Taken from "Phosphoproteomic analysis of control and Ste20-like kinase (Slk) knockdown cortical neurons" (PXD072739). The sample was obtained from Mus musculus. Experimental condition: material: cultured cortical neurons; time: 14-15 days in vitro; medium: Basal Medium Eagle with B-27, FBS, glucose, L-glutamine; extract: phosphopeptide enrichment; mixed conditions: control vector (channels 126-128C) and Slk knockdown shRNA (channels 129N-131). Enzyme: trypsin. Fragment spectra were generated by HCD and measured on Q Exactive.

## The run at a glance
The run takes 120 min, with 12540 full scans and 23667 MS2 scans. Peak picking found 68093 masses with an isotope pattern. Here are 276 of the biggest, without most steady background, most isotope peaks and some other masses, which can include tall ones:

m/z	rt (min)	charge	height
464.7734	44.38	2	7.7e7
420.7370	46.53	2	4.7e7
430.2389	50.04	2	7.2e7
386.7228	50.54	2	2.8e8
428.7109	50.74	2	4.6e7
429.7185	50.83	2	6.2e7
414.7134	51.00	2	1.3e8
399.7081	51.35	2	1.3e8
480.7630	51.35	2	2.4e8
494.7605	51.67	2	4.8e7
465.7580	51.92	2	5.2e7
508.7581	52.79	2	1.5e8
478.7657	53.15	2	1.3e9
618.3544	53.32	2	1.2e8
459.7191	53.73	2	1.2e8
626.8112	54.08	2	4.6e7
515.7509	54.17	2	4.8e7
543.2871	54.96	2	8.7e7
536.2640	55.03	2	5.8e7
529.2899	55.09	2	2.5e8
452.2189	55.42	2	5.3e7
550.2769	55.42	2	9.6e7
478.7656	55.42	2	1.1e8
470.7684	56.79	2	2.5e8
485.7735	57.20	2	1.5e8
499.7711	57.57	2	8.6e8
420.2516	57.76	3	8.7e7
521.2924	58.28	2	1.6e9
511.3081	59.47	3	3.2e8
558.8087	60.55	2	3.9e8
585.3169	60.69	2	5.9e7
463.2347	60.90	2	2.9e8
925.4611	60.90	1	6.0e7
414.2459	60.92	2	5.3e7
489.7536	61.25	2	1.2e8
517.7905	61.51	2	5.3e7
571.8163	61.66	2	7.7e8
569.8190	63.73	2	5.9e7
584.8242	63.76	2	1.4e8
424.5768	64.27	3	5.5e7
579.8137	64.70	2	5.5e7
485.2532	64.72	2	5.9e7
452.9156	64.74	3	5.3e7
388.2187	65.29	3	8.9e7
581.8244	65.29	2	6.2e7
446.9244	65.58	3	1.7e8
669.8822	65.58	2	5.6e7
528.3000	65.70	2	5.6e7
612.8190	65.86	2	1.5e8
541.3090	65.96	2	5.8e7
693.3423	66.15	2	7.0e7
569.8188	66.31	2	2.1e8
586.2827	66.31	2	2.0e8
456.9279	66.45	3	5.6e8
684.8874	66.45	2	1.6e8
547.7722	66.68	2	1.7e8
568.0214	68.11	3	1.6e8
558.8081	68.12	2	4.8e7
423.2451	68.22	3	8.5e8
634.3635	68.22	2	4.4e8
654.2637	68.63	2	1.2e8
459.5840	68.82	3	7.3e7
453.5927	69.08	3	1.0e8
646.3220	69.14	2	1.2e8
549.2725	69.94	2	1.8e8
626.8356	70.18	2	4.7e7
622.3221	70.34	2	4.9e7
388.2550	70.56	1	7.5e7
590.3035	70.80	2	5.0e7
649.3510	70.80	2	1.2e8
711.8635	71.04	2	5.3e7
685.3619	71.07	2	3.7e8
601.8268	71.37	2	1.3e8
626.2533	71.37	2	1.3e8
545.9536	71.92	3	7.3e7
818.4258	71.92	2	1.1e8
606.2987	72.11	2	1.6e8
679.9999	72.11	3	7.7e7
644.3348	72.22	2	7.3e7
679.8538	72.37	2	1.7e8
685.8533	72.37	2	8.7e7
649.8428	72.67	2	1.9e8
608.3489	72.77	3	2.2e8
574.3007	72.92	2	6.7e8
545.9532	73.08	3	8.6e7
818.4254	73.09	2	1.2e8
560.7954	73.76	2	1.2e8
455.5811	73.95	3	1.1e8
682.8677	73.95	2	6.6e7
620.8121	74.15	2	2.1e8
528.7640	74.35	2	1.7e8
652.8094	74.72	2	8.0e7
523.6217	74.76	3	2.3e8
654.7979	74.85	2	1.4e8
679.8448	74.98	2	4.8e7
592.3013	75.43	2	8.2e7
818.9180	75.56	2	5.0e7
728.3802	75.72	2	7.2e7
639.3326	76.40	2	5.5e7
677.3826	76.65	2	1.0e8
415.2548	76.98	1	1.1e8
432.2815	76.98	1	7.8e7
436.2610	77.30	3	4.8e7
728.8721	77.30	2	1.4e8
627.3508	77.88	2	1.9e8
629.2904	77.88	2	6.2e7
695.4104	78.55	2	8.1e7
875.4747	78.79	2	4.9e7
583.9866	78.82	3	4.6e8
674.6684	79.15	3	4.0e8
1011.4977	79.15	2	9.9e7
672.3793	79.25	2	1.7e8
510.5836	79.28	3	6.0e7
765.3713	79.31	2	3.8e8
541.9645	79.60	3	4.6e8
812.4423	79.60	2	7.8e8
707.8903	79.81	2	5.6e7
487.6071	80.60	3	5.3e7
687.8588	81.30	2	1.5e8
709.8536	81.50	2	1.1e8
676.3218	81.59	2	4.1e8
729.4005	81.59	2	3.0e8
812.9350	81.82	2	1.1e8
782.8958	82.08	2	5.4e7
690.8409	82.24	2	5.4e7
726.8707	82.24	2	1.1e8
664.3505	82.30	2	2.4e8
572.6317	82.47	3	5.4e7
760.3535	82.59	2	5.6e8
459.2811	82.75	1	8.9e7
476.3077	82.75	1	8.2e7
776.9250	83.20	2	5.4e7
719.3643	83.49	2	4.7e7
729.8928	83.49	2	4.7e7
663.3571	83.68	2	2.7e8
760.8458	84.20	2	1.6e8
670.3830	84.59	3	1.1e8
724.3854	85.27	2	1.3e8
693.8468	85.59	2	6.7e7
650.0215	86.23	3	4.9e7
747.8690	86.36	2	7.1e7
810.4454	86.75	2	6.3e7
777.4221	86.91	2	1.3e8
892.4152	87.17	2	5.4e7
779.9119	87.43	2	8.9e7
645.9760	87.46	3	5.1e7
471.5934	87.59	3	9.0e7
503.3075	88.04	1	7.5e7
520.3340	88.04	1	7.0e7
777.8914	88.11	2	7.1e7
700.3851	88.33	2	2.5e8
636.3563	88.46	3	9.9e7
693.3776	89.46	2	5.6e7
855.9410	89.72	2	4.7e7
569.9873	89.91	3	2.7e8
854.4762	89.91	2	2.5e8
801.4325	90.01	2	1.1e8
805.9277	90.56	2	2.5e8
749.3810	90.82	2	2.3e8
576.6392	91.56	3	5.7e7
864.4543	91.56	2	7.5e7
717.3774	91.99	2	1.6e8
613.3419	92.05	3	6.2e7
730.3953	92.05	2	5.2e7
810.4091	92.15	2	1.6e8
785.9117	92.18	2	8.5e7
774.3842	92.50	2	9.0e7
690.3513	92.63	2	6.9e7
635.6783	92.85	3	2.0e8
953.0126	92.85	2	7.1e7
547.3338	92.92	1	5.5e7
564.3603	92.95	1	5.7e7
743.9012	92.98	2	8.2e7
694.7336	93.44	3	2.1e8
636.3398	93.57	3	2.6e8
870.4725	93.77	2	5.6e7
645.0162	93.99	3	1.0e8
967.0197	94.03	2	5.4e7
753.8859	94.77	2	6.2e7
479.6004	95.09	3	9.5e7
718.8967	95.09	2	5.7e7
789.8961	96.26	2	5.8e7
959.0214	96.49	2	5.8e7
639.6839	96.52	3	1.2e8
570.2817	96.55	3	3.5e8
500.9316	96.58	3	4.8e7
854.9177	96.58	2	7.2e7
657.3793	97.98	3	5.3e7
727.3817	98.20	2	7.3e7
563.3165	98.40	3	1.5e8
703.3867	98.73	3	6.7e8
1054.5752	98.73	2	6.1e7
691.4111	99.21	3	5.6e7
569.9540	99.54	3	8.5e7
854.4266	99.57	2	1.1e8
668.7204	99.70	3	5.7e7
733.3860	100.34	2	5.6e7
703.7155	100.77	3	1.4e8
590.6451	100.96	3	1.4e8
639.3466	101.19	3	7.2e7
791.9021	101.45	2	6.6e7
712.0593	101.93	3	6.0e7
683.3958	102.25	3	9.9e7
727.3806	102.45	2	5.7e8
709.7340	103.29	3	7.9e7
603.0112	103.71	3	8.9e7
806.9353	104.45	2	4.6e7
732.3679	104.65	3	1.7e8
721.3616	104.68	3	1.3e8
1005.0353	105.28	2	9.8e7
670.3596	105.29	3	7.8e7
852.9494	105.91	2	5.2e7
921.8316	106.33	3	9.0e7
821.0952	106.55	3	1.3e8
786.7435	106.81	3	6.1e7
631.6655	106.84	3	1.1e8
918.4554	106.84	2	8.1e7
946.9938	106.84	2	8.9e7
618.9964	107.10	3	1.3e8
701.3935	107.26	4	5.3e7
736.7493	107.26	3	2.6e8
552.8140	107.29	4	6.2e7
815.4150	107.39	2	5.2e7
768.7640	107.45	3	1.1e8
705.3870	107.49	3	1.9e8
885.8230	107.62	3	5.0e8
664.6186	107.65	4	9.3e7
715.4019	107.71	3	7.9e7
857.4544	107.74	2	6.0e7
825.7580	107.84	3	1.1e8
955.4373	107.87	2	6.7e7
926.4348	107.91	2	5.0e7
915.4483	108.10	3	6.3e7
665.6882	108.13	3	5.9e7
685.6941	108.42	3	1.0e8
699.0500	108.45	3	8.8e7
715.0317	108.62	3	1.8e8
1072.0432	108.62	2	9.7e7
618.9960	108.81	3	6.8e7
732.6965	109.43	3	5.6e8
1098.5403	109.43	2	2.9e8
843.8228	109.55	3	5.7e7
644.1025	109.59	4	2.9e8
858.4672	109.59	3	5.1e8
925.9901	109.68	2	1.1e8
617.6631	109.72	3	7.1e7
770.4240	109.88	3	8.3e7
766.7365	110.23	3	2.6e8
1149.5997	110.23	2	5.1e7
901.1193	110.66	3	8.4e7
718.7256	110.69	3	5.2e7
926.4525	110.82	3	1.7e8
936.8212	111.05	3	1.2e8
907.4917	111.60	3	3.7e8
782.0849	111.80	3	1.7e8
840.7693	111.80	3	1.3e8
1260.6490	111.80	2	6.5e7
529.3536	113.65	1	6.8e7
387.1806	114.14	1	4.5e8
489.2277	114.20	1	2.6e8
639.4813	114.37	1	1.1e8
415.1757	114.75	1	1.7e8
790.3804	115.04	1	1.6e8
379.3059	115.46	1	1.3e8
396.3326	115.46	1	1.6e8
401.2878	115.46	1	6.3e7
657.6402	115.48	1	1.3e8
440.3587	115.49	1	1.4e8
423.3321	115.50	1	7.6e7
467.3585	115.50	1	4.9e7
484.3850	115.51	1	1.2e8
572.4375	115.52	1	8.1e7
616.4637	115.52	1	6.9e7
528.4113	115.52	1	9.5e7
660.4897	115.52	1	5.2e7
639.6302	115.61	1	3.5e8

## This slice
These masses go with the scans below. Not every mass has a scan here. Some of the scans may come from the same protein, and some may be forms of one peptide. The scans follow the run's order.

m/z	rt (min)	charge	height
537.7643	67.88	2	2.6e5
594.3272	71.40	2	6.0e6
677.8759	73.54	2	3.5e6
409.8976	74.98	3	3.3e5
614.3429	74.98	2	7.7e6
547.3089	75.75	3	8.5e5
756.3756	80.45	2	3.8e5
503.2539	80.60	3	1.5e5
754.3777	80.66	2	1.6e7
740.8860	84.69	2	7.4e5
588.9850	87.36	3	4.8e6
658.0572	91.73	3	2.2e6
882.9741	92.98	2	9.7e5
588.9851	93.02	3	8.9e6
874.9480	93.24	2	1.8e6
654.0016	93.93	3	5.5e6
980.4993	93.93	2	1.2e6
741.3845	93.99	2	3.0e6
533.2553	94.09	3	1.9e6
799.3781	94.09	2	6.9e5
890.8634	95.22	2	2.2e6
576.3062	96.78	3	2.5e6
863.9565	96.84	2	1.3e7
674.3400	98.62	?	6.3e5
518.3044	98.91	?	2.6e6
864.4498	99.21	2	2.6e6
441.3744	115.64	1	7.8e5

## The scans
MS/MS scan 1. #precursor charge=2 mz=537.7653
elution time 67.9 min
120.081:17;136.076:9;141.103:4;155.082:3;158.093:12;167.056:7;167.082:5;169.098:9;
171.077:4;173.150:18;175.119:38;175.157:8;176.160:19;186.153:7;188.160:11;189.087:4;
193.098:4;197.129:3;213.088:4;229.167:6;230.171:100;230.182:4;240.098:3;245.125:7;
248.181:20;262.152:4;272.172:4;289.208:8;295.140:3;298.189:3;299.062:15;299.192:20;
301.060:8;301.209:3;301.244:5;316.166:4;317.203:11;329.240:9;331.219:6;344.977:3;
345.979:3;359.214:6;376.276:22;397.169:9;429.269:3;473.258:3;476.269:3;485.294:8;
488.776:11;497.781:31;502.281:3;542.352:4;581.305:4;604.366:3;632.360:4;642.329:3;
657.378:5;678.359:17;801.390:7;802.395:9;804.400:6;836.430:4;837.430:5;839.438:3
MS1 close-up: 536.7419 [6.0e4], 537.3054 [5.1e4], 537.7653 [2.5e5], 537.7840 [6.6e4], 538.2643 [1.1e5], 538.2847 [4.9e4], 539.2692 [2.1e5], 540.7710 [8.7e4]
Ions assigned: 175.119 y1 | 262.152 y2 | 581.305 y5 | 678.359 y6 | 397.169 b1 | 158.093 y1-NH3 | 245.125 y2-NH3 | 488.776 prec-H3PO4++ | 120.081 immonium F | 230.171 cleaved tag
Potential peptides:
  (tmt)-S(ph)PAFTSR [90%]
From: E3 ubiquitin-protein ligase HUWE1 (Huwe1, Q7TMY8)

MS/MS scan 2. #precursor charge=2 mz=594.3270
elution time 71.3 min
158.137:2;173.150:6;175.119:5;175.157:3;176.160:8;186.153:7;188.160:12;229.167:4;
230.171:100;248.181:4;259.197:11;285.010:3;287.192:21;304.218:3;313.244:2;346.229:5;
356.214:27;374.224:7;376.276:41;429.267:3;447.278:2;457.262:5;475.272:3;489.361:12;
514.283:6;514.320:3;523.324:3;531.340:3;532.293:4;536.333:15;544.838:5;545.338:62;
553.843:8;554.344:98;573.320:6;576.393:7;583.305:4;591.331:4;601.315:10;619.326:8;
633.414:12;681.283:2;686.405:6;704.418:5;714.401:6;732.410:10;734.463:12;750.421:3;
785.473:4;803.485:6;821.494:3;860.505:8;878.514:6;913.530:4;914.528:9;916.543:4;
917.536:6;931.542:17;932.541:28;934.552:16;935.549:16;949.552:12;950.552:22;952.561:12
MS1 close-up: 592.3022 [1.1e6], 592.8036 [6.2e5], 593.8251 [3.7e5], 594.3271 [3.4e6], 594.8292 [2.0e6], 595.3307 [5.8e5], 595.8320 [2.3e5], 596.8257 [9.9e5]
Ions assigned: 376.276 y1 | 489.361 y2 | 576.393 y3 | 633.414 y4 | 734.463 y5 | 287.192 b1 | 803.485 y6-H3PO4 | 356.214 b2-H3PO4 | 457.262 b3-H3PO4 | 514.283 b4-H3PO4 | 601.315 b5-H3PO4 | 681.283 b5-H2O | 714.401 b6-H3PO4 | 259.197 a1 | 545.338 prec-H3PO4++ | 230.171 cleaved tag
Potential peptides:
  (tmt)-GS(ph)TGSLK(tmt) [85%]
  (tmt)-GST(ph)GSLK(tmt) [10%]
These differ only in where the modification sits.
From: Calmodulin-regulated spectrin-associated protein 3 (Camsap3, Q80VC9)

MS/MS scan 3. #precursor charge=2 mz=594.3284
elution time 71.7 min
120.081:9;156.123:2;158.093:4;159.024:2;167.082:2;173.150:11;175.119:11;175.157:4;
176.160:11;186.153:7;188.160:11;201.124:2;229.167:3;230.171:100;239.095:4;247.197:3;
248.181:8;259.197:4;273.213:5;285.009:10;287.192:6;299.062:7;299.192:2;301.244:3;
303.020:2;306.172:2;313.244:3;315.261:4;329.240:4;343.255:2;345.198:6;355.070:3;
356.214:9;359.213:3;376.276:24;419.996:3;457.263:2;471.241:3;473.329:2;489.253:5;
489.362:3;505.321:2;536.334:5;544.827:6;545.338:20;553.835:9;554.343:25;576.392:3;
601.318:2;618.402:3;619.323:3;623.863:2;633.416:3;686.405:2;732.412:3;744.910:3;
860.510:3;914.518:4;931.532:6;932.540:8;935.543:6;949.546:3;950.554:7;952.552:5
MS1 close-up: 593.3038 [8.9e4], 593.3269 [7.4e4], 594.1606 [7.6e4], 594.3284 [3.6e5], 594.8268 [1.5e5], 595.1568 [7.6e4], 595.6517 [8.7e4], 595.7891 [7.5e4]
The same precursor as scan 2 and at about the same time. Recurring here: that scan's b1, y1, y2, y3 and y4.
Ions assigned: 376.276 y1 | 489.362 y2 | 576.392 y3 | 633.416 y4 | 287.192 b1 | 356.214 b2-H3PO4 | 457.263 b3-H3PO4 | 601.318 b5-H3PO4 | 259.197 a1 | 545.338 prec-H3PO4++ | 230.171 cleaved tag
Potential peptides:
  (tmt)-GS(ph)TGSLK(tmt) [85%]
  (tmt)-GST(ph)GSLK(tmt) [10%]
These differ only in where the modification sits.
From: Calmodulin-regulated spectrin-associated protein 3 (Camsap3, Q80VC9)

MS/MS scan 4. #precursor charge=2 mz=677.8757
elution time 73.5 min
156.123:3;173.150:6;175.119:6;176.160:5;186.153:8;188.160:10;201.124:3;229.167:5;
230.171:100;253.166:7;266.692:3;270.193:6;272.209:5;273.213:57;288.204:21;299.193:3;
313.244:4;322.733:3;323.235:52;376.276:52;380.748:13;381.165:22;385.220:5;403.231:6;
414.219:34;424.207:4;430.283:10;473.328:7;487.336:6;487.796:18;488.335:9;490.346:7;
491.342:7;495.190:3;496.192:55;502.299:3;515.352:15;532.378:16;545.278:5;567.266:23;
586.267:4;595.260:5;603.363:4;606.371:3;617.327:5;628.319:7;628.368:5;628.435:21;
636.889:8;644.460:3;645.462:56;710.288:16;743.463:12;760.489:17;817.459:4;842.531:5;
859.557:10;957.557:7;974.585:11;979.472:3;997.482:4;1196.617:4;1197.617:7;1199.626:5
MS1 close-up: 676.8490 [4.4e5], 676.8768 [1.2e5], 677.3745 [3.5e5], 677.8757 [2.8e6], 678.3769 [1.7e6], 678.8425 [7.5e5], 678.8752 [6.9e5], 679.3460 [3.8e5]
Ions assigned: 376.276 y1 | 532.378 y2 | 645.462 y3 | 760.489 y4 | 380.748 y4++ | 859.557 y5 | 430.283 y5++ | 974.585 y6 | 487.796 y6++ | 381.165 b1 | 496.192 b2 | 595.260 b3 | 710.288 b4 | 979.472 b6 | 515.352 y2-NH3 | 628.435 y3-NH3 | 743.463 y4-NH3 | 842.531 y5-NH3 | 957.557 y6-NH3 | 567.266 a3 | 270.193 internal IR | 385.220 internal DIR | 230.171 cleaved tag
Potential peptides:
  (tmt)-C(triox)DVDIRK(tmt) [90%]
From: Actin, cytoplasmic 1 (Actb, P60710) (or a close relative)

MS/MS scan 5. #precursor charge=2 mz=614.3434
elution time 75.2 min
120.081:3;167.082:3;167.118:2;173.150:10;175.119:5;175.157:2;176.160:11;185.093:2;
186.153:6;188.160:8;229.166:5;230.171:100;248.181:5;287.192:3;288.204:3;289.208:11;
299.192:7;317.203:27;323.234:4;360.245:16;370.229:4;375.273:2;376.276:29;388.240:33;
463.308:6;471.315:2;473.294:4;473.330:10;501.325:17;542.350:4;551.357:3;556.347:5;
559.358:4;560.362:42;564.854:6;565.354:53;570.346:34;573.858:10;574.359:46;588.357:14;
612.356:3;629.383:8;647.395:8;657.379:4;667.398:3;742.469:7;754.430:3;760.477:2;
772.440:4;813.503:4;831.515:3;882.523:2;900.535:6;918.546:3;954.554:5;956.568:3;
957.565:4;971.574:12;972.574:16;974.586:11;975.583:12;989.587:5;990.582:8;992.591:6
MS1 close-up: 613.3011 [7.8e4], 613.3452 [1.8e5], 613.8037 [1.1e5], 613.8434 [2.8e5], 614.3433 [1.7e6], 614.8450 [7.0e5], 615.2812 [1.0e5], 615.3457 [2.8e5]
Ions assigned: 376.276 y1 | 463.308 y2 | 560.362 y3 | 317.203 b1 | 388.240 b2 | 501.325 b3 | 542.350 y3-H2O | 629.383 y4-H3PO4 | 742.469 y5-H3PO4 | 813.503 y6-H3PO4 | 370.229 b2-H2O | 570.346 b4-H3PO4 | 667.398 b5-H3PO4 | 754.430 b6-H3PO4 | 289.208 a1 | 360.245 a2 | 473.330 a3 | 565.354 prec-H3PO4++ | 167.082 internal PS-H2O | 185.093 internal PS | 230.171 cleaved tag
Potential peptides:
  (tmt)-SALS(ph)PSK(tmt) [99%]
From: E3 SUMO-protein ligase RanBP2 (Ranbp2, Q9ERU9)

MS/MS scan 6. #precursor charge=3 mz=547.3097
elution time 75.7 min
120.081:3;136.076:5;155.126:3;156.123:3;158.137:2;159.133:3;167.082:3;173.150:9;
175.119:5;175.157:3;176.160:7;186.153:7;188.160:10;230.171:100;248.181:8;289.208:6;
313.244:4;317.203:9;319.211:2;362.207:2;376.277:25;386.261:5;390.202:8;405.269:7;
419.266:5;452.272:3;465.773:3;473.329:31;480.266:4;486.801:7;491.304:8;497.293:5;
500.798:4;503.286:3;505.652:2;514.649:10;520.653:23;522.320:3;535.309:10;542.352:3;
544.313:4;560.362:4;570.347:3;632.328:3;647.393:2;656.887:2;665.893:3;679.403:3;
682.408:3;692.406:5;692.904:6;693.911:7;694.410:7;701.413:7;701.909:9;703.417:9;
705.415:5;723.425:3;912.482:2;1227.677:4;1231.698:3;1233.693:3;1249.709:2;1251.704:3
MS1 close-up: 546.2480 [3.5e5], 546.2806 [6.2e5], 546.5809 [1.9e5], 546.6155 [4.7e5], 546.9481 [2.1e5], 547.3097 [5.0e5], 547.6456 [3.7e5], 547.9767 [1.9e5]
Ions assigned: 376.277 y1 | 473.329 y2 | 317.203 b1 | 480.266 b2 | 419.266 b3++ | 500.798 b4++ | 542.352 y3-H3PO4 | 705.415 y4-H3PO4 | 535.309 b5-H3PO4++ | 289.208 a1 | 452.272 a2 | 514.649 prec-H3PO4+++ | 136.076 immonium Y | 230.171 cleaved tag
Potential peptides:
  (tmt)-SYK(tmt)YS(ph)PK(tmt) [99%]
From: E3 SUMO-protein ligase RanBP2 (Ranbp2, Q9ERU9)

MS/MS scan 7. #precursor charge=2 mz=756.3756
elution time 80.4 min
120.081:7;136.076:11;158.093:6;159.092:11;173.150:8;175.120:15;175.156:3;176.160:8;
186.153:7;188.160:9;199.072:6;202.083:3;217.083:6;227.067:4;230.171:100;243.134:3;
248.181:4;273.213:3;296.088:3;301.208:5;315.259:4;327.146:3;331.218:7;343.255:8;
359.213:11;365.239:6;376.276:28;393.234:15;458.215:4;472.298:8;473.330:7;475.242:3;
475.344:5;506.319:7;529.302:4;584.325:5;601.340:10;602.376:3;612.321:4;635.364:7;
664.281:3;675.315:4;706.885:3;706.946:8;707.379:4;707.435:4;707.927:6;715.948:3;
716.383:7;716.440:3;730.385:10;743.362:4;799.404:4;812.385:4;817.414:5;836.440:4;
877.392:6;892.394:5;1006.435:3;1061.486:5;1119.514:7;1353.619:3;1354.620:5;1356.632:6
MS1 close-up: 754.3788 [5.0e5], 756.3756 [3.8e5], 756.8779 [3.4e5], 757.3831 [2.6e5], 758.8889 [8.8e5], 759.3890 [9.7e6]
Ions assigned: 175.120 y1 | 475.242 y3 | 877.392 y7 | 1006.435 y8 | 1119.514 y9 | 393.234 b1 | 506.319 b2 | 635.364 b3 | 836.440 b5 | 158.093 y1-NH3 | 458.215 y3-NH3 | 365.239 a1 | 136.076 immonium Y | 159.092 immonium W | 230.171 cleaved tag
Potential peptides:
  (tmt)-YLQ(deam)SNSNNWR [99%]
From: E3 ubiquitin-protein ligase HUWE1 (Huwe1, Q7TMY8)

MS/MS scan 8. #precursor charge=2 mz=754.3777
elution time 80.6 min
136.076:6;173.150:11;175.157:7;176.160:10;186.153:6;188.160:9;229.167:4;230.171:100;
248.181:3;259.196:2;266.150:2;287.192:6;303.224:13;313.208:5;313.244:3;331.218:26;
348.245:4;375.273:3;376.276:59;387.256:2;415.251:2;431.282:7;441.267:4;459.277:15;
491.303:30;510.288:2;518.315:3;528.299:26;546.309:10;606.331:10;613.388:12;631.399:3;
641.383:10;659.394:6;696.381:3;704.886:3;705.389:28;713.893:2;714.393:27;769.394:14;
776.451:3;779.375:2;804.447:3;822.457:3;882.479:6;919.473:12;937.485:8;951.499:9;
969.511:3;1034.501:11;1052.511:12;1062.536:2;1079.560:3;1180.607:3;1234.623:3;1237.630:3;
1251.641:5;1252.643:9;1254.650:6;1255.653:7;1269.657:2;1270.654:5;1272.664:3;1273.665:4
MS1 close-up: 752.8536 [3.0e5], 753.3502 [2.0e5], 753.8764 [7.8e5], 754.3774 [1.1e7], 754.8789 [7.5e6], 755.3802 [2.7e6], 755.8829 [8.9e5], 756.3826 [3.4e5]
Ions assigned: 376.276 y1 | 491.303 y2 | 606.331 y3 | 769.394 y4 | 882.479 y5 | 331.218 b1 | 459.277 b2 | 951.499 y6-H3PO4 | 1079.560 y7-H3PO4 | 441.267 b2-H2O | 528.299 b3-H3PO4 | 641.383 b4-H3PO4 | 804.447 b5-H3PO4 | 919.473 b6-H3PO4 | 1034.501 b7-H3PO4 | 303.224 a1 | 431.282 a2 | 705.389 prec-H3PO4++ | 136.076 immonium Y | 230.171 cleaved tag
Potential peptides:
  (tmt)-TQS(ph)IYDDK(tmt) [99%]
From: Excitatory amino acid transporter 2 (Slc1a2, P43006)

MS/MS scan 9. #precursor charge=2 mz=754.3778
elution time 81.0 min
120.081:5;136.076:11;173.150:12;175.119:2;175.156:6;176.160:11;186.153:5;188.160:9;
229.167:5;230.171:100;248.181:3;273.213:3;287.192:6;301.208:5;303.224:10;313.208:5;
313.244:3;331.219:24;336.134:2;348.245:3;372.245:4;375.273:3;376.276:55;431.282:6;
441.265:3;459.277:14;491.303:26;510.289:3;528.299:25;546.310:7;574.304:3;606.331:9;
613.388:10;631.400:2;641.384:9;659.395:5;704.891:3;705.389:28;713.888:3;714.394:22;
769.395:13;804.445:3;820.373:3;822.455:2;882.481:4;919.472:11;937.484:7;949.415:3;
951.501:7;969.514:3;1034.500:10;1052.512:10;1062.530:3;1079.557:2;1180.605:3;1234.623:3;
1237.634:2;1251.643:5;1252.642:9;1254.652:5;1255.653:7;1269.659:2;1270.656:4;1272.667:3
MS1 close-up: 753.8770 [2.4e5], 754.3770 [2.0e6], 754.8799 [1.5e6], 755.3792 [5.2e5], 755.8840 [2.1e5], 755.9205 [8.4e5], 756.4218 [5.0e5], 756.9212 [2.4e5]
Same precursor as scan 8 and at about the same time. The peaks in common include scan 8's b1, b2, y1, y2, y3, y4 and y5.
Ions assigned: 376.276 y1 | 491.303 y2 | 606.331 y3 | 769.395 y4 | 882.481 y5 | 331.219 b1 | 459.277 b2 | 951.501 y6-H3PO4 | 1079.557 y7-H3PO4 | 441.265 b2-H2O | 528.299 b3-H3PO4 | 641.384 b4-H3PO4 | 804.445 b5-H3PO4 | 919.472 b6-H3PO4 | 1034.500 b7-H3PO4 | 303.224 a1 | 431.282 a2 | 705.389 prec-H3PO4++ | 136.076 immonium Y | 230.171 cleaved tag
Potential peptides:
  (tmt)-TQS(ph)IYDDK(tmt) [99%]
From: Excitatory amino acid transporter 2 (Slc1a2, P43006)

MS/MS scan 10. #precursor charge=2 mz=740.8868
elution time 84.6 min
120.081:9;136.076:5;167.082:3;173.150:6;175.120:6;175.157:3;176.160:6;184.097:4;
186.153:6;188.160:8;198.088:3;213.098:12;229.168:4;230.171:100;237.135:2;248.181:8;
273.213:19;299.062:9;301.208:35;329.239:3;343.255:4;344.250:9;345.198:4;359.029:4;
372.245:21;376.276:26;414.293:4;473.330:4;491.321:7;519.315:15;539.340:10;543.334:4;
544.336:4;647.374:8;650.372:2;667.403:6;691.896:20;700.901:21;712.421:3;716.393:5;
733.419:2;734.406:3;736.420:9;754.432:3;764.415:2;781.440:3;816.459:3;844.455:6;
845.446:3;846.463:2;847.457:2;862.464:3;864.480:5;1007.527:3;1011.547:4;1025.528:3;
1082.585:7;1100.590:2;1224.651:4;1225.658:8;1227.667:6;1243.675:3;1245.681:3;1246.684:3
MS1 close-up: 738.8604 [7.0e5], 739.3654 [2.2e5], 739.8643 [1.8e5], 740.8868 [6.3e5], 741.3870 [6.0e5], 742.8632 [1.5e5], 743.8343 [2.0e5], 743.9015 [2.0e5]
Ions assigned: 376.276 y1 | 539.340 y2 | 667.403 y3 | 301.208 b1 | 372.245 b2 | 519.315 b3 | 647.374 b4 | 650.372 y3-NH3 | 736.420 y4-H3PO4 | 864.480 y5-H3PO4 | 1011.547 y6-H3PO4 | 1082.585 y7-H3PO4 | 716.393 b5-H3PO4 | 844.455 b6-H3PO4 | 273.213 a1 | 344.250 a2 | 491.321 a3 | 691.896 prec-H3PO4++ | 120.081 immonium F | 136.076 immonium Y | 230.171 cleaved tag
Potential peptides:
  (tmt)-AAFQS(ph)QYK(tmt) [99%]
From: ATP-dependent RNA helicase DDX42 (Ddx42, Q810A7)

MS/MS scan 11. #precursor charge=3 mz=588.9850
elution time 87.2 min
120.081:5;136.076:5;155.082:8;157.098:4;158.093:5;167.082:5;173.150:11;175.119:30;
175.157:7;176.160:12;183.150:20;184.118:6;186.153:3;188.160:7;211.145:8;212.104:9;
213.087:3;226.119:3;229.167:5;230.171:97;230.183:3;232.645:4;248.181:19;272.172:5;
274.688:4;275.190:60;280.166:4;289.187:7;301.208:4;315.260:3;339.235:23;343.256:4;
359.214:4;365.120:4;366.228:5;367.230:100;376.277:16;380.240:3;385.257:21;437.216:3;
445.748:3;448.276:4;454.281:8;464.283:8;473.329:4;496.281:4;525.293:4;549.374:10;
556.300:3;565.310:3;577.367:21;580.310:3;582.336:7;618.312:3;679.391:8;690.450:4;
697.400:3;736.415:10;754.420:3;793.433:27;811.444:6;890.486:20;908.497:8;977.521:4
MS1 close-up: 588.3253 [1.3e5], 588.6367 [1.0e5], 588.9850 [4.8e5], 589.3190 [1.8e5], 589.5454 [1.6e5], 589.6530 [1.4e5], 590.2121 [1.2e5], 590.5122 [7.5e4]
Ions assigned: 175.119 y1 | 385.257 y3 | 697.400 y6 | 754.420 y7 | 811.444 y8 | 908.497 y9 | 367.230 b1 | 184.118 b1++ | 464.283 b2 | 232.645 b2++ | 577.367 b3 | 289.187 b3++ | 690.450 b4 | 158.093 y1-NH3 | 454.281 y4-H2O | 582.336 y5-H2O | 679.391 y6-H2O | 736.415 y7-H2O | 793.433 y8-H2O | 890.486 y9-H2O | 445.748 y9-H2O++ | 977.521 y10-H3PO4 | 380.240 b5-H3PO4++ | 339.235 a1 | 549.374 a3 | 155.082 internal PG | 183.150 internal PL-CO | 211.145 internal PL | 212.104 internal PGG | 226.119 internal PQ | 437.216 internal PGGPQ | 230.171 cleaved tag
Potential peptides:
  (tmt)-HPLLS(ph)PGGPQSPLR [55%]
  (tmt)-HPLLSPGGPQS(ph)PLR [45%]
These differ only in where the modification sits.
From: Calmodulin-regulated spectrin-associated protein 3 (Camsap3, Q80VC9)

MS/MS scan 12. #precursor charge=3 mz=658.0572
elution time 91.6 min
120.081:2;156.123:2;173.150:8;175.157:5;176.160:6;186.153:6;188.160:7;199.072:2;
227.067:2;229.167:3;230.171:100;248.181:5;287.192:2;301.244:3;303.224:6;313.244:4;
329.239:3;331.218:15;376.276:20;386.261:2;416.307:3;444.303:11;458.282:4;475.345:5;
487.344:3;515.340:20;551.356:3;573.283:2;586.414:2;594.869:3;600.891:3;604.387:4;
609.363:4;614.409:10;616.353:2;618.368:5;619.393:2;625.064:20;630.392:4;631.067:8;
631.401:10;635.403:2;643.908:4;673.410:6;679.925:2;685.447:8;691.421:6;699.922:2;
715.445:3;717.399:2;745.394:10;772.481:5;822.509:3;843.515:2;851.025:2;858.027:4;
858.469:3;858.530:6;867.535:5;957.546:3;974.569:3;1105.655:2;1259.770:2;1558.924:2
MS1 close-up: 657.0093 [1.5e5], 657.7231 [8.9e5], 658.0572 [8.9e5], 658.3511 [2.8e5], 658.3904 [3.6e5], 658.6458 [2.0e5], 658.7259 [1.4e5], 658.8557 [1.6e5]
Ions assigned: 376.276 y1 | 475.345 y2 | 604.387 y3 | 331.218 b1 | 444.303 b2 | 515.340 b3 | 614.409 b4 | 685.447 b5 | 772.481 b6 | 843.515 b7 | 600.891 b8++ | 673.410 y4-H3PO4 | 551.356 y6-H3PO4++ | 594.869 y7-H3PO4++ | 1259.770 y8-H3PO4 | 630.392 y8-H3PO4++ | 679.925 y9-H3PO4++ | 715.445 y10-H3PO4++ | 635.403 b9-H3PO4++ | 699.922 b10-H3PO4++ | 303.224 a1 | 416.307 a2 | 487.344 a3 | 586.414 a4 | 625.064 prec-H3PO4+++ | 230.171 cleaved tag
Potential peptides:
  (tmt)-TLAVASAK(tmt)S(ph)EVK(tmt) at M+1 [99%]
From: Serine/threonine-protein kinase DCLK2 (Dclk2, Q6PGN3)

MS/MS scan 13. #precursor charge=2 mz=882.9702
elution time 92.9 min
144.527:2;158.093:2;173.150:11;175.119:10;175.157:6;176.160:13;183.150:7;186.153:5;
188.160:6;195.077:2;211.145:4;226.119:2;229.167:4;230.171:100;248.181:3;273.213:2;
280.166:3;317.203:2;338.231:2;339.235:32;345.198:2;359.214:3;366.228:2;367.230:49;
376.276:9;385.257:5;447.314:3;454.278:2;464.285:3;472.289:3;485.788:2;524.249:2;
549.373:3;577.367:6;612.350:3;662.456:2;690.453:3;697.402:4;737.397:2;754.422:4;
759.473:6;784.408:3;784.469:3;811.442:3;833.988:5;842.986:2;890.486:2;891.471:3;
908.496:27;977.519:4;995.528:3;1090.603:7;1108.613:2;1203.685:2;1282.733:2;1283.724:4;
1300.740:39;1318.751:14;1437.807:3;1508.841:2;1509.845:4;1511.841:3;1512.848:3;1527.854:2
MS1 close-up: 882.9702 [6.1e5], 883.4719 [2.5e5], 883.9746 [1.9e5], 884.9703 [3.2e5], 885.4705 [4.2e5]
Ions assigned: 175.119 y1 | 385.257 y3 | 472.289 y4 | 697.402 y6 | 754.422 y7 | 811.442 y8 | 908.496 y9 | 367.230 b1 | 464.285 b2 | 577.367 b3 | 690.453 b4 | 158.093 y1-NH3 | 454.278 y4-H2O | 737.397 y7-NH3 | 890.486 y9-H2O | 891.471 y9-NH3 | 977.519 y10-H3PO4 | 1090.603 y11-H3PO4 | 1203.685 y12-H3PO4 | 1300.740 y13-H3PO4 | 759.473 b5-H3PO4 | 485.788 b8-H3PO4++ | 339.235 a1 | 549.373 a3 | 662.456 a4 | 833.988 prec-H3PO4++ | 183.150 internal PL-CO | 211.145 internal PL | 226.119 internal PQ | 524.249 internal PGGPQS | 230.171 cleaved tag
Potential peptides:
  (tmt)-HPLLS(ph)PGGPQSPLR [99%]
From: Calmodulin-regulated spectrin-associated protein 3 (Camsap3, Q80VC9)

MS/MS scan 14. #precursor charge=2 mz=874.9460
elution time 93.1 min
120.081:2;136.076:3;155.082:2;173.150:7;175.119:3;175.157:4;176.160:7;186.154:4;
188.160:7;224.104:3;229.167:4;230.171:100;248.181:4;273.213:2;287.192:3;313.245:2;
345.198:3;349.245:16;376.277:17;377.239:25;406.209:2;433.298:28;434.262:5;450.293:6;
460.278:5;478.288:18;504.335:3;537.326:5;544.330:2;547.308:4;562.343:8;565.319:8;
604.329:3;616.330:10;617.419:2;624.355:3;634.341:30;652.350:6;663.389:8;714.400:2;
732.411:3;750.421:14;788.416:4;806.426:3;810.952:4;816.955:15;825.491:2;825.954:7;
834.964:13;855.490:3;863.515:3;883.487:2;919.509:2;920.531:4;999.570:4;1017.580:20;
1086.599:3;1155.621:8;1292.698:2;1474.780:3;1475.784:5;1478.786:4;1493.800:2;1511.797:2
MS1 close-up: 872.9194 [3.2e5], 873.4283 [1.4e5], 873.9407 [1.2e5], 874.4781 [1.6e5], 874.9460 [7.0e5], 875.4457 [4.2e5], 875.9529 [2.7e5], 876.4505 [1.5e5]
Ions assigned: 376.277 y1 | 433.298 y2 | 562.343 y3 | 663.389 y4 | 750.421 y5 | 920.531 y7 | 1017.580 y8 | 377.239 b1 | 478.288 b2 | 565.319 b3 | 544.330 y3-H2O | 732.411 y5-H2O | 999.570 y8-H2O | 1086.599 y9-H3PO4 | 460.278 b2-H2O | 547.308 b3-H2O | 634.341 b4-H3PO4 | 788.416 b6-H3PO4 | 349.245 a1 | 450.293 a2 | 537.326 a3 | 825.954 prec-H3PO4++ | 155.082 internal PG | 120.081 immonium F | 230.171 cleaved tag
Potential peptides:
  (tmt)-FTSS(ph)PGLSTEGK(tmt) [98%]
From: Calcium/calmodulin dependent serine protein kinase (Cask, B1AUH5)

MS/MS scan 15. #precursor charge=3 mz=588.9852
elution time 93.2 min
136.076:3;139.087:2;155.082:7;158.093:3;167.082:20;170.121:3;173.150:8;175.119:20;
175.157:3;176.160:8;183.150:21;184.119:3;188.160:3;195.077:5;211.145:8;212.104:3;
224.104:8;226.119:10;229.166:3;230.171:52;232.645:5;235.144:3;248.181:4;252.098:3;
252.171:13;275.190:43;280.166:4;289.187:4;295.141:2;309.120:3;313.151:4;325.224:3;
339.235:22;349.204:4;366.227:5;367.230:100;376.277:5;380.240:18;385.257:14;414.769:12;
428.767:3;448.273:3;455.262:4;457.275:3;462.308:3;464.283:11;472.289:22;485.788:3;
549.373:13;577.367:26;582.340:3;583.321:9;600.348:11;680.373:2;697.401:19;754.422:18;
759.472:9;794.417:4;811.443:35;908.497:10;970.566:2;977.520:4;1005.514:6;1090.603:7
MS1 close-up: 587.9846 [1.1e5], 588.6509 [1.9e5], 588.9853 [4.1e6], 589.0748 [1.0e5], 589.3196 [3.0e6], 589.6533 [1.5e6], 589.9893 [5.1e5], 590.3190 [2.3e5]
The same neutral mass as scan 13, in a different charge state and at about the same time. Shared peaks include scan 13's b3, y1, y3, y4, y6, y7, y8 and y9.
Ions assigned: 175.119 y1 | 385.257 y3 | 472.289 y4 | 600.348 y5 | 697.401 y6 | 349.204 y6++ | 754.422 y7 | 811.443 y8 | 908.497 y9 | 367.230 b1 | 184.119 b1++ | 464.283 b2 | 232.645 b2++ | 577.367 b3 | 289.187 b3++ | 158.093 y1-NH3 | 455.262 y4-NH3 | 582.340 y5-H2O | 583.321 y5-NH3 | 680.373 y6-NH3 | 794.417 y8-NH3 | 977.520 y10-H3PO4 | 1090.603 y11-H3PO4 | 759.472 b5-H3PO4 | 380.240 b5-H3PO4++ | 428.767 b6-H3PO4++ | 457.275 b7-H3PO4++ | 970.566 b8-H3PO4 | 485.788 b8-H3PO4++ | 339.235 a1 | 549.373 a3 | 155.082 internal PG | 183.150 internal PL-CO | 211.145 internal PL | 212.104 internal PGG | 226.119 internal PQ | 295.141 internal PQS-H2O | 313.151 internal PQS | 230.171 cleaved tag
Potential peptides:
  (tmt)-HPLLS(ph)PGGPQSPLR [99%]
From: Calmodulin-regulated spectrin-associated protein 3 (Camsap3, Q80VC9)

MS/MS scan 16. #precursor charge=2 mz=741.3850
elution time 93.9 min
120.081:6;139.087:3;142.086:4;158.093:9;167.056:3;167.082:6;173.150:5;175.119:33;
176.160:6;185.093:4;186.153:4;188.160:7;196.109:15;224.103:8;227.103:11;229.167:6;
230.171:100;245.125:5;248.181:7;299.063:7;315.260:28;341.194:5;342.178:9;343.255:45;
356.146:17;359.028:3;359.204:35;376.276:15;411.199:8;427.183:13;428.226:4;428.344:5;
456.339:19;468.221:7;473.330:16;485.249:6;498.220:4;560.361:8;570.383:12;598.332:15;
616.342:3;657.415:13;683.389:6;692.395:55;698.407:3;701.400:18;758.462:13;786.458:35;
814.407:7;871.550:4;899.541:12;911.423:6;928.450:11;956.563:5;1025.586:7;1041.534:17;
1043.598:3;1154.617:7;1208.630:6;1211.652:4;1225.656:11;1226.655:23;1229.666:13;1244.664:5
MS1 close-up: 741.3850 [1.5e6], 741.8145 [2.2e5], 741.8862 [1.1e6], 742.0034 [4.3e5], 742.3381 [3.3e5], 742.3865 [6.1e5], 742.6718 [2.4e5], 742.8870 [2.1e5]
Ions assigned: 175.119 y1 | 359.204 y3 | 343.255 b1 | 456.339 b2 | 570.383 b3 | 657.415 b4 | 786.458 b5 | 899.541 b6 | 956.563 b7 | 158.093 y1-NH3 | 245.125 y2-NH3 | 341.194 y3-H2O | 342.178 y3-NH3 | 428.226 y4-H3PO4 | 485.249 y5-H3PO4 | 598.332 y6-H3PO4 | 814.407 y8-H3PO4 | 928.450 y9-H3PO4 | 1041.534 y10-H3PO4 | 1025.586 b8-H3PO4 | 315.260 a1 | 428.344 a2 | 758.462 a5 | 871.550 a6 | 692.395 prec-H3PO4++ | 167.082 internal PS-H2O | 185.093 internal PS | 230.171 cleaved tag
Potential peptides:
  (tmt)-LINSELGS(ph)PSR [99%]
From: Heparan-alpha-glucosaminide N-acetyltransferase (Hgsnat, Q3UDW8)

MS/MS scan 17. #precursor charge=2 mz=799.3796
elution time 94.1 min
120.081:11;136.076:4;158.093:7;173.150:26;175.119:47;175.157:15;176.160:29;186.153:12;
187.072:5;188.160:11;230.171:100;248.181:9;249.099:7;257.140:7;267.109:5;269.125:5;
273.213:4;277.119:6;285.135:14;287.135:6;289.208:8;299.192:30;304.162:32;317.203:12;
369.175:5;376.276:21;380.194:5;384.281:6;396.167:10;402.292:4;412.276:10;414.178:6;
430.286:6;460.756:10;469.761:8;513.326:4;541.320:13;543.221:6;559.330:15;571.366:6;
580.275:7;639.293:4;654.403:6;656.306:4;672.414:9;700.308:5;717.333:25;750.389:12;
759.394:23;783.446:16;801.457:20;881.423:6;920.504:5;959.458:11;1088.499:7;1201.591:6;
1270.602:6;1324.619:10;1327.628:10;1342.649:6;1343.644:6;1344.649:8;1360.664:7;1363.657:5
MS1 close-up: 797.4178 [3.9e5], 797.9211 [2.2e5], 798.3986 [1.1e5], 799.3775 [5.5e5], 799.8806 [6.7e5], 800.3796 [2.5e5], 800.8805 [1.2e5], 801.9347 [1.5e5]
Ions assigned: 175.119 y1 | 304.162 y2 | 580.275 y4 | 717.333 y5 | 959.458 y7 | 1088.499 y8 | 1201.591 y9 | 639.293 b3 | 881.423 b5 | 158.093 y1-NH3 | 287.135 y2-NH3 | 700.308 y5-NH3 | 412.276 b2-H3PO4 | 541.320 b3-H3PO4 | 654.403 b4-H3PO4 | 783.446 b5-H3PO4 | 920.504 b6-H3PO4 | 460.756 b6-H3PO4++ | 369.175 a1 | 750.389 prec-H3PO4++ | 380.194 internal LEH | 396.167 internal EHF-H2O | 414.178 internal EHF | 543.221 internal EHFE | 120.081 immonium F | 230.171 cleaved tag
Potential peptides:
  (tmt)-S(ph)IELEHFEER [99%]
From: Serine/threonine-protein kinase DCLK2 (Dclk2, Q6PGN3)

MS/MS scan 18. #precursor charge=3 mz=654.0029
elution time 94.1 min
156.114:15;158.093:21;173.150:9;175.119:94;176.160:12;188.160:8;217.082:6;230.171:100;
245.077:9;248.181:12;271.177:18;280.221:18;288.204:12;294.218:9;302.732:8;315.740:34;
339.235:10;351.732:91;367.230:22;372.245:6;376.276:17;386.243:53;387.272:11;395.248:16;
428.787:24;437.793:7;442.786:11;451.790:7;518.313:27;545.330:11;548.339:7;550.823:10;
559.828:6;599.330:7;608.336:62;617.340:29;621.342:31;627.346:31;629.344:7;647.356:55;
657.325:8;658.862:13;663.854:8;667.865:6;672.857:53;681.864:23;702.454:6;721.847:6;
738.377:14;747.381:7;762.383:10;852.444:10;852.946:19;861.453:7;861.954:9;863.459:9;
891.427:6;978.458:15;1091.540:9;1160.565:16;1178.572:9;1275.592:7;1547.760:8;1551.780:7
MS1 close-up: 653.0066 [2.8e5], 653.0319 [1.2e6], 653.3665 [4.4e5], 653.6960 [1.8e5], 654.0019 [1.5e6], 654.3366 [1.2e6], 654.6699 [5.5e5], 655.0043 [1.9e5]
Ions assigned: 175.119 y1 | 288.204 y2 | 387.272 y3 | 518.313 y4 | 647.356 y5 | 762.383 y6 | 891.427 y7 | 978.458 y8 | 1091.540 y9 | 294.218 b1++ | 702.454 b2 | 351.732 b2++ | 657.325 b7++ | 721.847 b8++ | 158.093 y1-NH3 | 271.177 y2-NH3 | 629.344 y5-H2O | 1160.565 y10-H3PO4 | 1275.592 y11-H3PO4 | 386.243 b3-H3PO4++ | 442.786 b4-H3PO4++ | 550.823 b6-H3PO4++ | 608.336 b7-H3PO4++ | 672.857 b8-H3PO4++ | 738.377 b9-H3PO4++ | 621.342 prec-H3PO4+++ | 217.082 internal SE | 245.077 internal ED | 230.171 cleaved tag
Potential peptides:
  (tmt)-K(tmt)DS(ph)ISEDEMVLR [99%]
From: WD and tetratricopeptide repeats protein 1 (Wdtc1, Q80ZK9)

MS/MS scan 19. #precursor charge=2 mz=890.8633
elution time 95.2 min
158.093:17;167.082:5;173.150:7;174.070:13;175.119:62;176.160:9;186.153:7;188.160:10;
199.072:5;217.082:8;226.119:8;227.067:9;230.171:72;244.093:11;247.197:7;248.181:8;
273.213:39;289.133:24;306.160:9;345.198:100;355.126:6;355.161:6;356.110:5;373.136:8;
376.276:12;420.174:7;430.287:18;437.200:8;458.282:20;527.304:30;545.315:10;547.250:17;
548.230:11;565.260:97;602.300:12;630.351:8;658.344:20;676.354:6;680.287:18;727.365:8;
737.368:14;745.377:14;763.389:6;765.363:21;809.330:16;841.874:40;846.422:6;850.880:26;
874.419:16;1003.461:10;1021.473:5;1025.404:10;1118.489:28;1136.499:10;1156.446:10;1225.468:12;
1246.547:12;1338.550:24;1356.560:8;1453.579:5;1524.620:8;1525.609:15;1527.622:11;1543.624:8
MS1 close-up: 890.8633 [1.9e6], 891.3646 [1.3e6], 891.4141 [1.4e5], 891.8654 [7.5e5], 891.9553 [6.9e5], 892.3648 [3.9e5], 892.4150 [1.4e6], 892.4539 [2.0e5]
Ions assigned: 175.119 y1 | 306.160 y2 | 437.200 y3 | 565.260 y4 | 680.287 y5 | 809.330 y6 | 1025.404 y8 | 1156.446 y9 | 345.198 b1 | 458.282 b2 | 158.093 y1-NH3 | 289.133 y2-NH3 | 420.174 y3-NH3 | 547.250 y4-H2O | 548.230 y4-NH3 | 1225.468 y10-H3PO4 | 1338.550 y11-H3PO4 | 527.304 b3-H3PO4 | 658.344 b4-H3PO4 | 745.377 b5-H3PO4 | 874.419 b6-H3PO4 | 1003.461 b7-H3PO4 | 1118.489 b8-H3PO4 | 1246.547 b9-H3PO4 | 430.287 a2 | 841.874 prec-H3PO4++ | 199.072 internal SE-H2O | 217.082 internal SE | 244.093 internal DQ | 355.126 internal EDQ-H2O | 373.136 internal EDQ | 230.171 cleaved tag
Potential peptides:
  (tmt)-DLS(ph)MSEEDQMMR [70%]
  (tmt)-DLSMS(ph)EEDQMMR [30%]
These differ only in where the modification sits.
From: E3 ubiquitin-protein ligase HUWE1 (Huwe1, Q7TMY8)

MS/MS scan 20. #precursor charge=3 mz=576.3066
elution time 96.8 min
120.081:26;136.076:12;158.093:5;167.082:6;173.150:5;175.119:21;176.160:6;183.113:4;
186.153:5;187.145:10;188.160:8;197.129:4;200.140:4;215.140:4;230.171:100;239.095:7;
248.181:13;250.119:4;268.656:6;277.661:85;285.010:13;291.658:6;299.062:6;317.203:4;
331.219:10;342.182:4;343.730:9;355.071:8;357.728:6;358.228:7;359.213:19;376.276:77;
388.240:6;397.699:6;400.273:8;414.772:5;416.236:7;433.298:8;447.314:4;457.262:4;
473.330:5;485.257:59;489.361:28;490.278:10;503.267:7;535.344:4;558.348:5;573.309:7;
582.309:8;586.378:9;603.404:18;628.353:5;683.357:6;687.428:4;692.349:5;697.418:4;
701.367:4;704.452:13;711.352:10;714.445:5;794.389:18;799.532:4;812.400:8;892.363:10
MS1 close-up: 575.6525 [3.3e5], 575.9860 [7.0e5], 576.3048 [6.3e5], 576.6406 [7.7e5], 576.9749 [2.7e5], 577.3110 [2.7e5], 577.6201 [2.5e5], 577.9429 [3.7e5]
Ions assigned: 376.276 y1 | 489.361 y2 | 603.404 y3 | 704.452 y4 | 359.213 b1 | 416.236 b2 | 586.378 y3-NH3 | 687.428 y4-NH3 | 799.532 y5-H2O | 485.257 b3-H3PO4 | 582.309 b4-H3PO4 | 711.352 b5-H3PO4 | 812.400 b6-H3PO4 | 892.363 b6-H2O | 331.219 a1 | 388.240 a2 | 230.171 cleaved tag
Potential peptides:
  (tmt)-EGS(ph)PETLTNLK(tmt) [98%]
From: Very-long-chain (3R)-3-hydroxyacyl-CoA dehydratase 3 (Hacd3, Q8K2C9)

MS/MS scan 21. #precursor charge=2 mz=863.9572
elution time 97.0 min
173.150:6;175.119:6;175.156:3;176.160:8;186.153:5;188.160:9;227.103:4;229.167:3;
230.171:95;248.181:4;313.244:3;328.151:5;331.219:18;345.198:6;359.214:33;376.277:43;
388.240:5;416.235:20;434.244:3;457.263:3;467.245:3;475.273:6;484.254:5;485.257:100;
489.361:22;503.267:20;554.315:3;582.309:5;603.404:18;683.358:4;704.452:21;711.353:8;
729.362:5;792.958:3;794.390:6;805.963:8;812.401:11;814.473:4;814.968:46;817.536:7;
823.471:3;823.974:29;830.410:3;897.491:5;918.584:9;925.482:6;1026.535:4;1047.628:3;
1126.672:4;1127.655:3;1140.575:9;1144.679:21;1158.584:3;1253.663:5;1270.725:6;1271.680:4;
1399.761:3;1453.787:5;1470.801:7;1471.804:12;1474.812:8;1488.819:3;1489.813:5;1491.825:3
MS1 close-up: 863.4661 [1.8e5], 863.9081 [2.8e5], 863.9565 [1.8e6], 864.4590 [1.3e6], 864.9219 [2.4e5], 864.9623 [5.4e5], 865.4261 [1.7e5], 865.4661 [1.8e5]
Same neutral mass as scan 20, in a different charge state and at about the same time. The peaks in common include scan 20's b1, b2, y1, y2, y3 and y4.
Ions assigned: 376.277 y1 | 489.361 y2 | 603.404 y3 | 704.452 y4 | 817.536 y5 | 918.584 y6 | 1047.628 y7 | 1144.679 y8 | 359.214 b1 | 416.235 b2 | 1126.672 y8-H2O | 1127.655 y8-NH3 | 1270.725 y10-H3PO4 | 485.257 b3-H3PO4 | 582.309 b4-H3PO4 | 711.353 b5-H3PO4 | 812.401 b6-H3PO4 | 925.482 b7-H3PO4 | 1026.535 b8-H3PO4 | 1140.575 b9-H3PO4 | 1253.663 b10-H3PO4 | 331.219 a1 | 388.240 a2 | 814.968 prec-H3PO4++ | 227.103 internal PE | 328.151 internal PET | 230.171 cleaved tag
Potential peptides:
  (tmt)-EGS(ph)PETLTNLK(tmt) [99%]
From: Very-long-chain (3R)-3-hydroxyacyl-CoA dehydratase 3 (Hacd3, Q8K2C9)

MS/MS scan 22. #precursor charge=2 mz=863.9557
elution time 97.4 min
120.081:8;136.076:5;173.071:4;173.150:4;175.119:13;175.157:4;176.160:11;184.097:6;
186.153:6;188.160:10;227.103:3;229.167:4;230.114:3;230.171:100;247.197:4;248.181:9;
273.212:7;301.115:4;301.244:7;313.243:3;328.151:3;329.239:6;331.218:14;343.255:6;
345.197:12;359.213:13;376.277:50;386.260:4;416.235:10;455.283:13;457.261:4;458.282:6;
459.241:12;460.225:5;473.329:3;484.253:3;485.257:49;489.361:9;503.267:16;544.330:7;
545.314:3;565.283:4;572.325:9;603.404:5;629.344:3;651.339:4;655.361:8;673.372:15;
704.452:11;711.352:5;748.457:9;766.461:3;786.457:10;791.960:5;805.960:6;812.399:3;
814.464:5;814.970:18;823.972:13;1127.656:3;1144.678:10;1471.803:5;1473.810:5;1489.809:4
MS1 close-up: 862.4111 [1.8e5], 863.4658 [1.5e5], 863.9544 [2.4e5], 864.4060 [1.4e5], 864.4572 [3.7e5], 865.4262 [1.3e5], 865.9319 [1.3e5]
The same neutral mass as scan 20, at another charge. Recurring here: that scan's b1, b2, y1, y2, y3 and y4.
Ions assigned: 376.277 y1 | 489.361 y2 | 603.404 y3 | 704.452 y4 | 1144.678 y8 | 359.213 b1 | 416.235 b2 | 1127.656 y8-NH3 | 485.257 b3-H3PO4 | 711.352 b5-H3PO4 | 812.399 b6-H3PO4 | 331.218 a1 | 814.970 prec-H3PO4++ | 328.151 internal PET | 230.171 cleaved tag
Potential peptides:
  (tmt)-EGS(ph)PETLTNLK(tmt) [95%]
  (tmt)-EGSPET(ph)LTNLK(tmt) [5%]
These differ only in where the modification sits.
From: Very-long-chain (3R)-3-hydroxyacyl-CoA dehydratase 3 (Hacd3, Q8K2C9)

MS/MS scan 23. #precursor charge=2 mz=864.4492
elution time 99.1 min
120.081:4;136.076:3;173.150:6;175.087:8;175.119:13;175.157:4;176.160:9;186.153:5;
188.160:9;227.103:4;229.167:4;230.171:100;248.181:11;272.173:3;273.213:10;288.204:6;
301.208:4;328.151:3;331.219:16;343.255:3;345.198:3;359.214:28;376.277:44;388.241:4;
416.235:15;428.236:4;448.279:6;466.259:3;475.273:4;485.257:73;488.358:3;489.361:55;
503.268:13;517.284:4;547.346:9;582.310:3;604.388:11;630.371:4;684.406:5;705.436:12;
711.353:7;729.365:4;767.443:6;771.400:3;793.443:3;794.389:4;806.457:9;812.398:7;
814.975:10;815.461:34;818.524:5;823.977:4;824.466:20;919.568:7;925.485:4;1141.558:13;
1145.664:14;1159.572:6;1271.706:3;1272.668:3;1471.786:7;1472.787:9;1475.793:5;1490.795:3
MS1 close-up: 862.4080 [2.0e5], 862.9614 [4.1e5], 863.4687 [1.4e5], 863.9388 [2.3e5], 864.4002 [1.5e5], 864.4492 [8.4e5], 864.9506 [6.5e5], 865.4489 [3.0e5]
Relative to scan 21, this peptide measures about 0.98 Da heavier. Shared peaks include scan 21's b1, b2, y1 and y2. Moved by the same mass: scan 21's y3 to 604.388.
Ions assigned: 376.277 y1 | 489.361 y2 | 604.388 y3 | 359.214 b1 | 416.235 b2 | 503.268 b3 | 729.365 b5 | 1271.706 y10-H3PO4 | 485.257 b3-H2O | 582.310 b4-H2O | 711.353 b5-H2O | 812.398 b6-H2O | 925.485 b7-H2O | 1141.558 b9-H3PO4 | 331.219 a1 | 388.241 a2 | 475.273 a3 | 815.461 prec-H3PO4++ | 227.103 internal PE | 328.151 internal PET | 230.171 cleaved tag
Potential peptides:
  (tmt)-EGSPETLT(ph)N(deam)LK(tmt) [60%]
From: Very-long-chain (3R)-3-hydroxyacyl-CoA dehydratase 3 (Hacd3, Q8K2C9), if the peptide is right

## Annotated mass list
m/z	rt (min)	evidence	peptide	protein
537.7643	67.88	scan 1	(tmt)-S(ph)PAFTSR	Huwe1
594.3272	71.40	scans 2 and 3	(tmt)-GS(ph)TGSLK(tmt) (site uncertain)	Camsap3
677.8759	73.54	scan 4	(tmt)-C(triox)DVDIRK(tmt)	Actb (or a close relative)
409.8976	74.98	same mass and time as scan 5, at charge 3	(tmt)-SALS(ph)PSK(tmt)	Ranbp2
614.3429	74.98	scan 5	(tmt)-SALS(ph)PSK(tmt)	Ranbp2
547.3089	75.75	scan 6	(tmt)-SYK(tmt)YS(ph)PK(tmt)	Ranbp2
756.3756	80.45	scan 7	(tmt)-YLQ(deam)SNSNNWR	Huwe1
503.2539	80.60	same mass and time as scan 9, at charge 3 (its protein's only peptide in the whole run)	(tmt)-TQS(ph)IYDDK(tmt)	Slc1a2 (rests on one peptide)
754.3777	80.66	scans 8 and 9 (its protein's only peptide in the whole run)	(tmt)-TQS(ph)IYDDK(tmt)	Slc1a2 (rests on one peptide)
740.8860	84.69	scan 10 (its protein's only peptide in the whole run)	(tmt)-AAFQS(ph)QYK(tmt)	Ddx42 (rests on one peptide)
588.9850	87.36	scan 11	(tmt)-HPLLS(ph)PGGPQSPLR (site uncertain)	Camsap3
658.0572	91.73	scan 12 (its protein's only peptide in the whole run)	(tmt)-TLAVASAK(tmt)S(ph)EVK(tmt) at M+1	Dclk2 (rests on one peptide)
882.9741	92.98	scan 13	(tmt)-HPLLS(ph)PGGPQSPLR	Camsap3
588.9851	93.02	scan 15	(tmt)-HPLLS(ph)PGGPQSPLR	Camsap3
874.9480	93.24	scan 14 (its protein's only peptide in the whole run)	(tmt)-FTSS(ph)PGLSTEGK(tmt)	Cask (rests on one peptide)
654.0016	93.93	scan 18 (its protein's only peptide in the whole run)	(tmt)-K(tmt)DS(ph)ISEDEMVLR	Wdtc1 (rests on one peptide)
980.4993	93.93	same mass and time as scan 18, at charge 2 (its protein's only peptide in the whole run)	(tmt)-K(tmt)DS(ph)ISEDEMVLR	Wdtc1 (rests on one peptide)
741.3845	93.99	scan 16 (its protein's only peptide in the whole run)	(tmt)-LINSELGS(ph)PSR	Hgsnat (rests on one peptide)
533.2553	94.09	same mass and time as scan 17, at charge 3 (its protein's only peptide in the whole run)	(tmt)-S(ph)IELEHFEER	Dclk2 (rests on one peptide)
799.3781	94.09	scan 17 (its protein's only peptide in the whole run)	(tmt)-S(ph)IELEHFEER	Dclk2 (rests on one peptide)
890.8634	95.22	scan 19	(tmt)-DLS(ph)MSEEDQMMR (site uncertain)	Huwe1
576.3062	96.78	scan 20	(tmt)-EGS(ph)PETLTNLK(tmt)	Hacd3
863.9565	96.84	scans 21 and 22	(tmt)-EGS(ph)PETLTNLK(tmt)	Hacd3
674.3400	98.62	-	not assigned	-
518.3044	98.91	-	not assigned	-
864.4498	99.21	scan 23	(tmt)-EGSPETLT(ph)N(deam)LK(tmt) (uncertain)	Hacd3, if the peptide is right
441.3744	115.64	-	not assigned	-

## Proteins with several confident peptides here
- Scans 1, 7 and 19: 3 peptides of E3 ubiquitin-protein ligase HUWE1 (Huwe1, Q7TMY8). These scans cover residues 1366-1377, 1609-1618 and 3127-3133 of its 4377 residues.
- Scans 2, 3, 11, 13 and 15: 2 peptides of Calmodulin-regulated spectrin-associated protein 3 (Camsap3, Q80VC9). These scans cover residues 358-378 of its 1252 residues.
- Scans 5 and 6: 2 peptides of E3 SUMO-protein ligase RanBP2 (Ranbp2, Q9ERU9). These scans cover residues 792-798 and 2110-2116 of its 3053 residues.
- Scans 12 and 17: 2 peptides of Serine/threonine-protein kinase DCLK2 (Dclk2, Q6PGN3). These scans cover residues 6-15 and 176-187 of its 756 residues.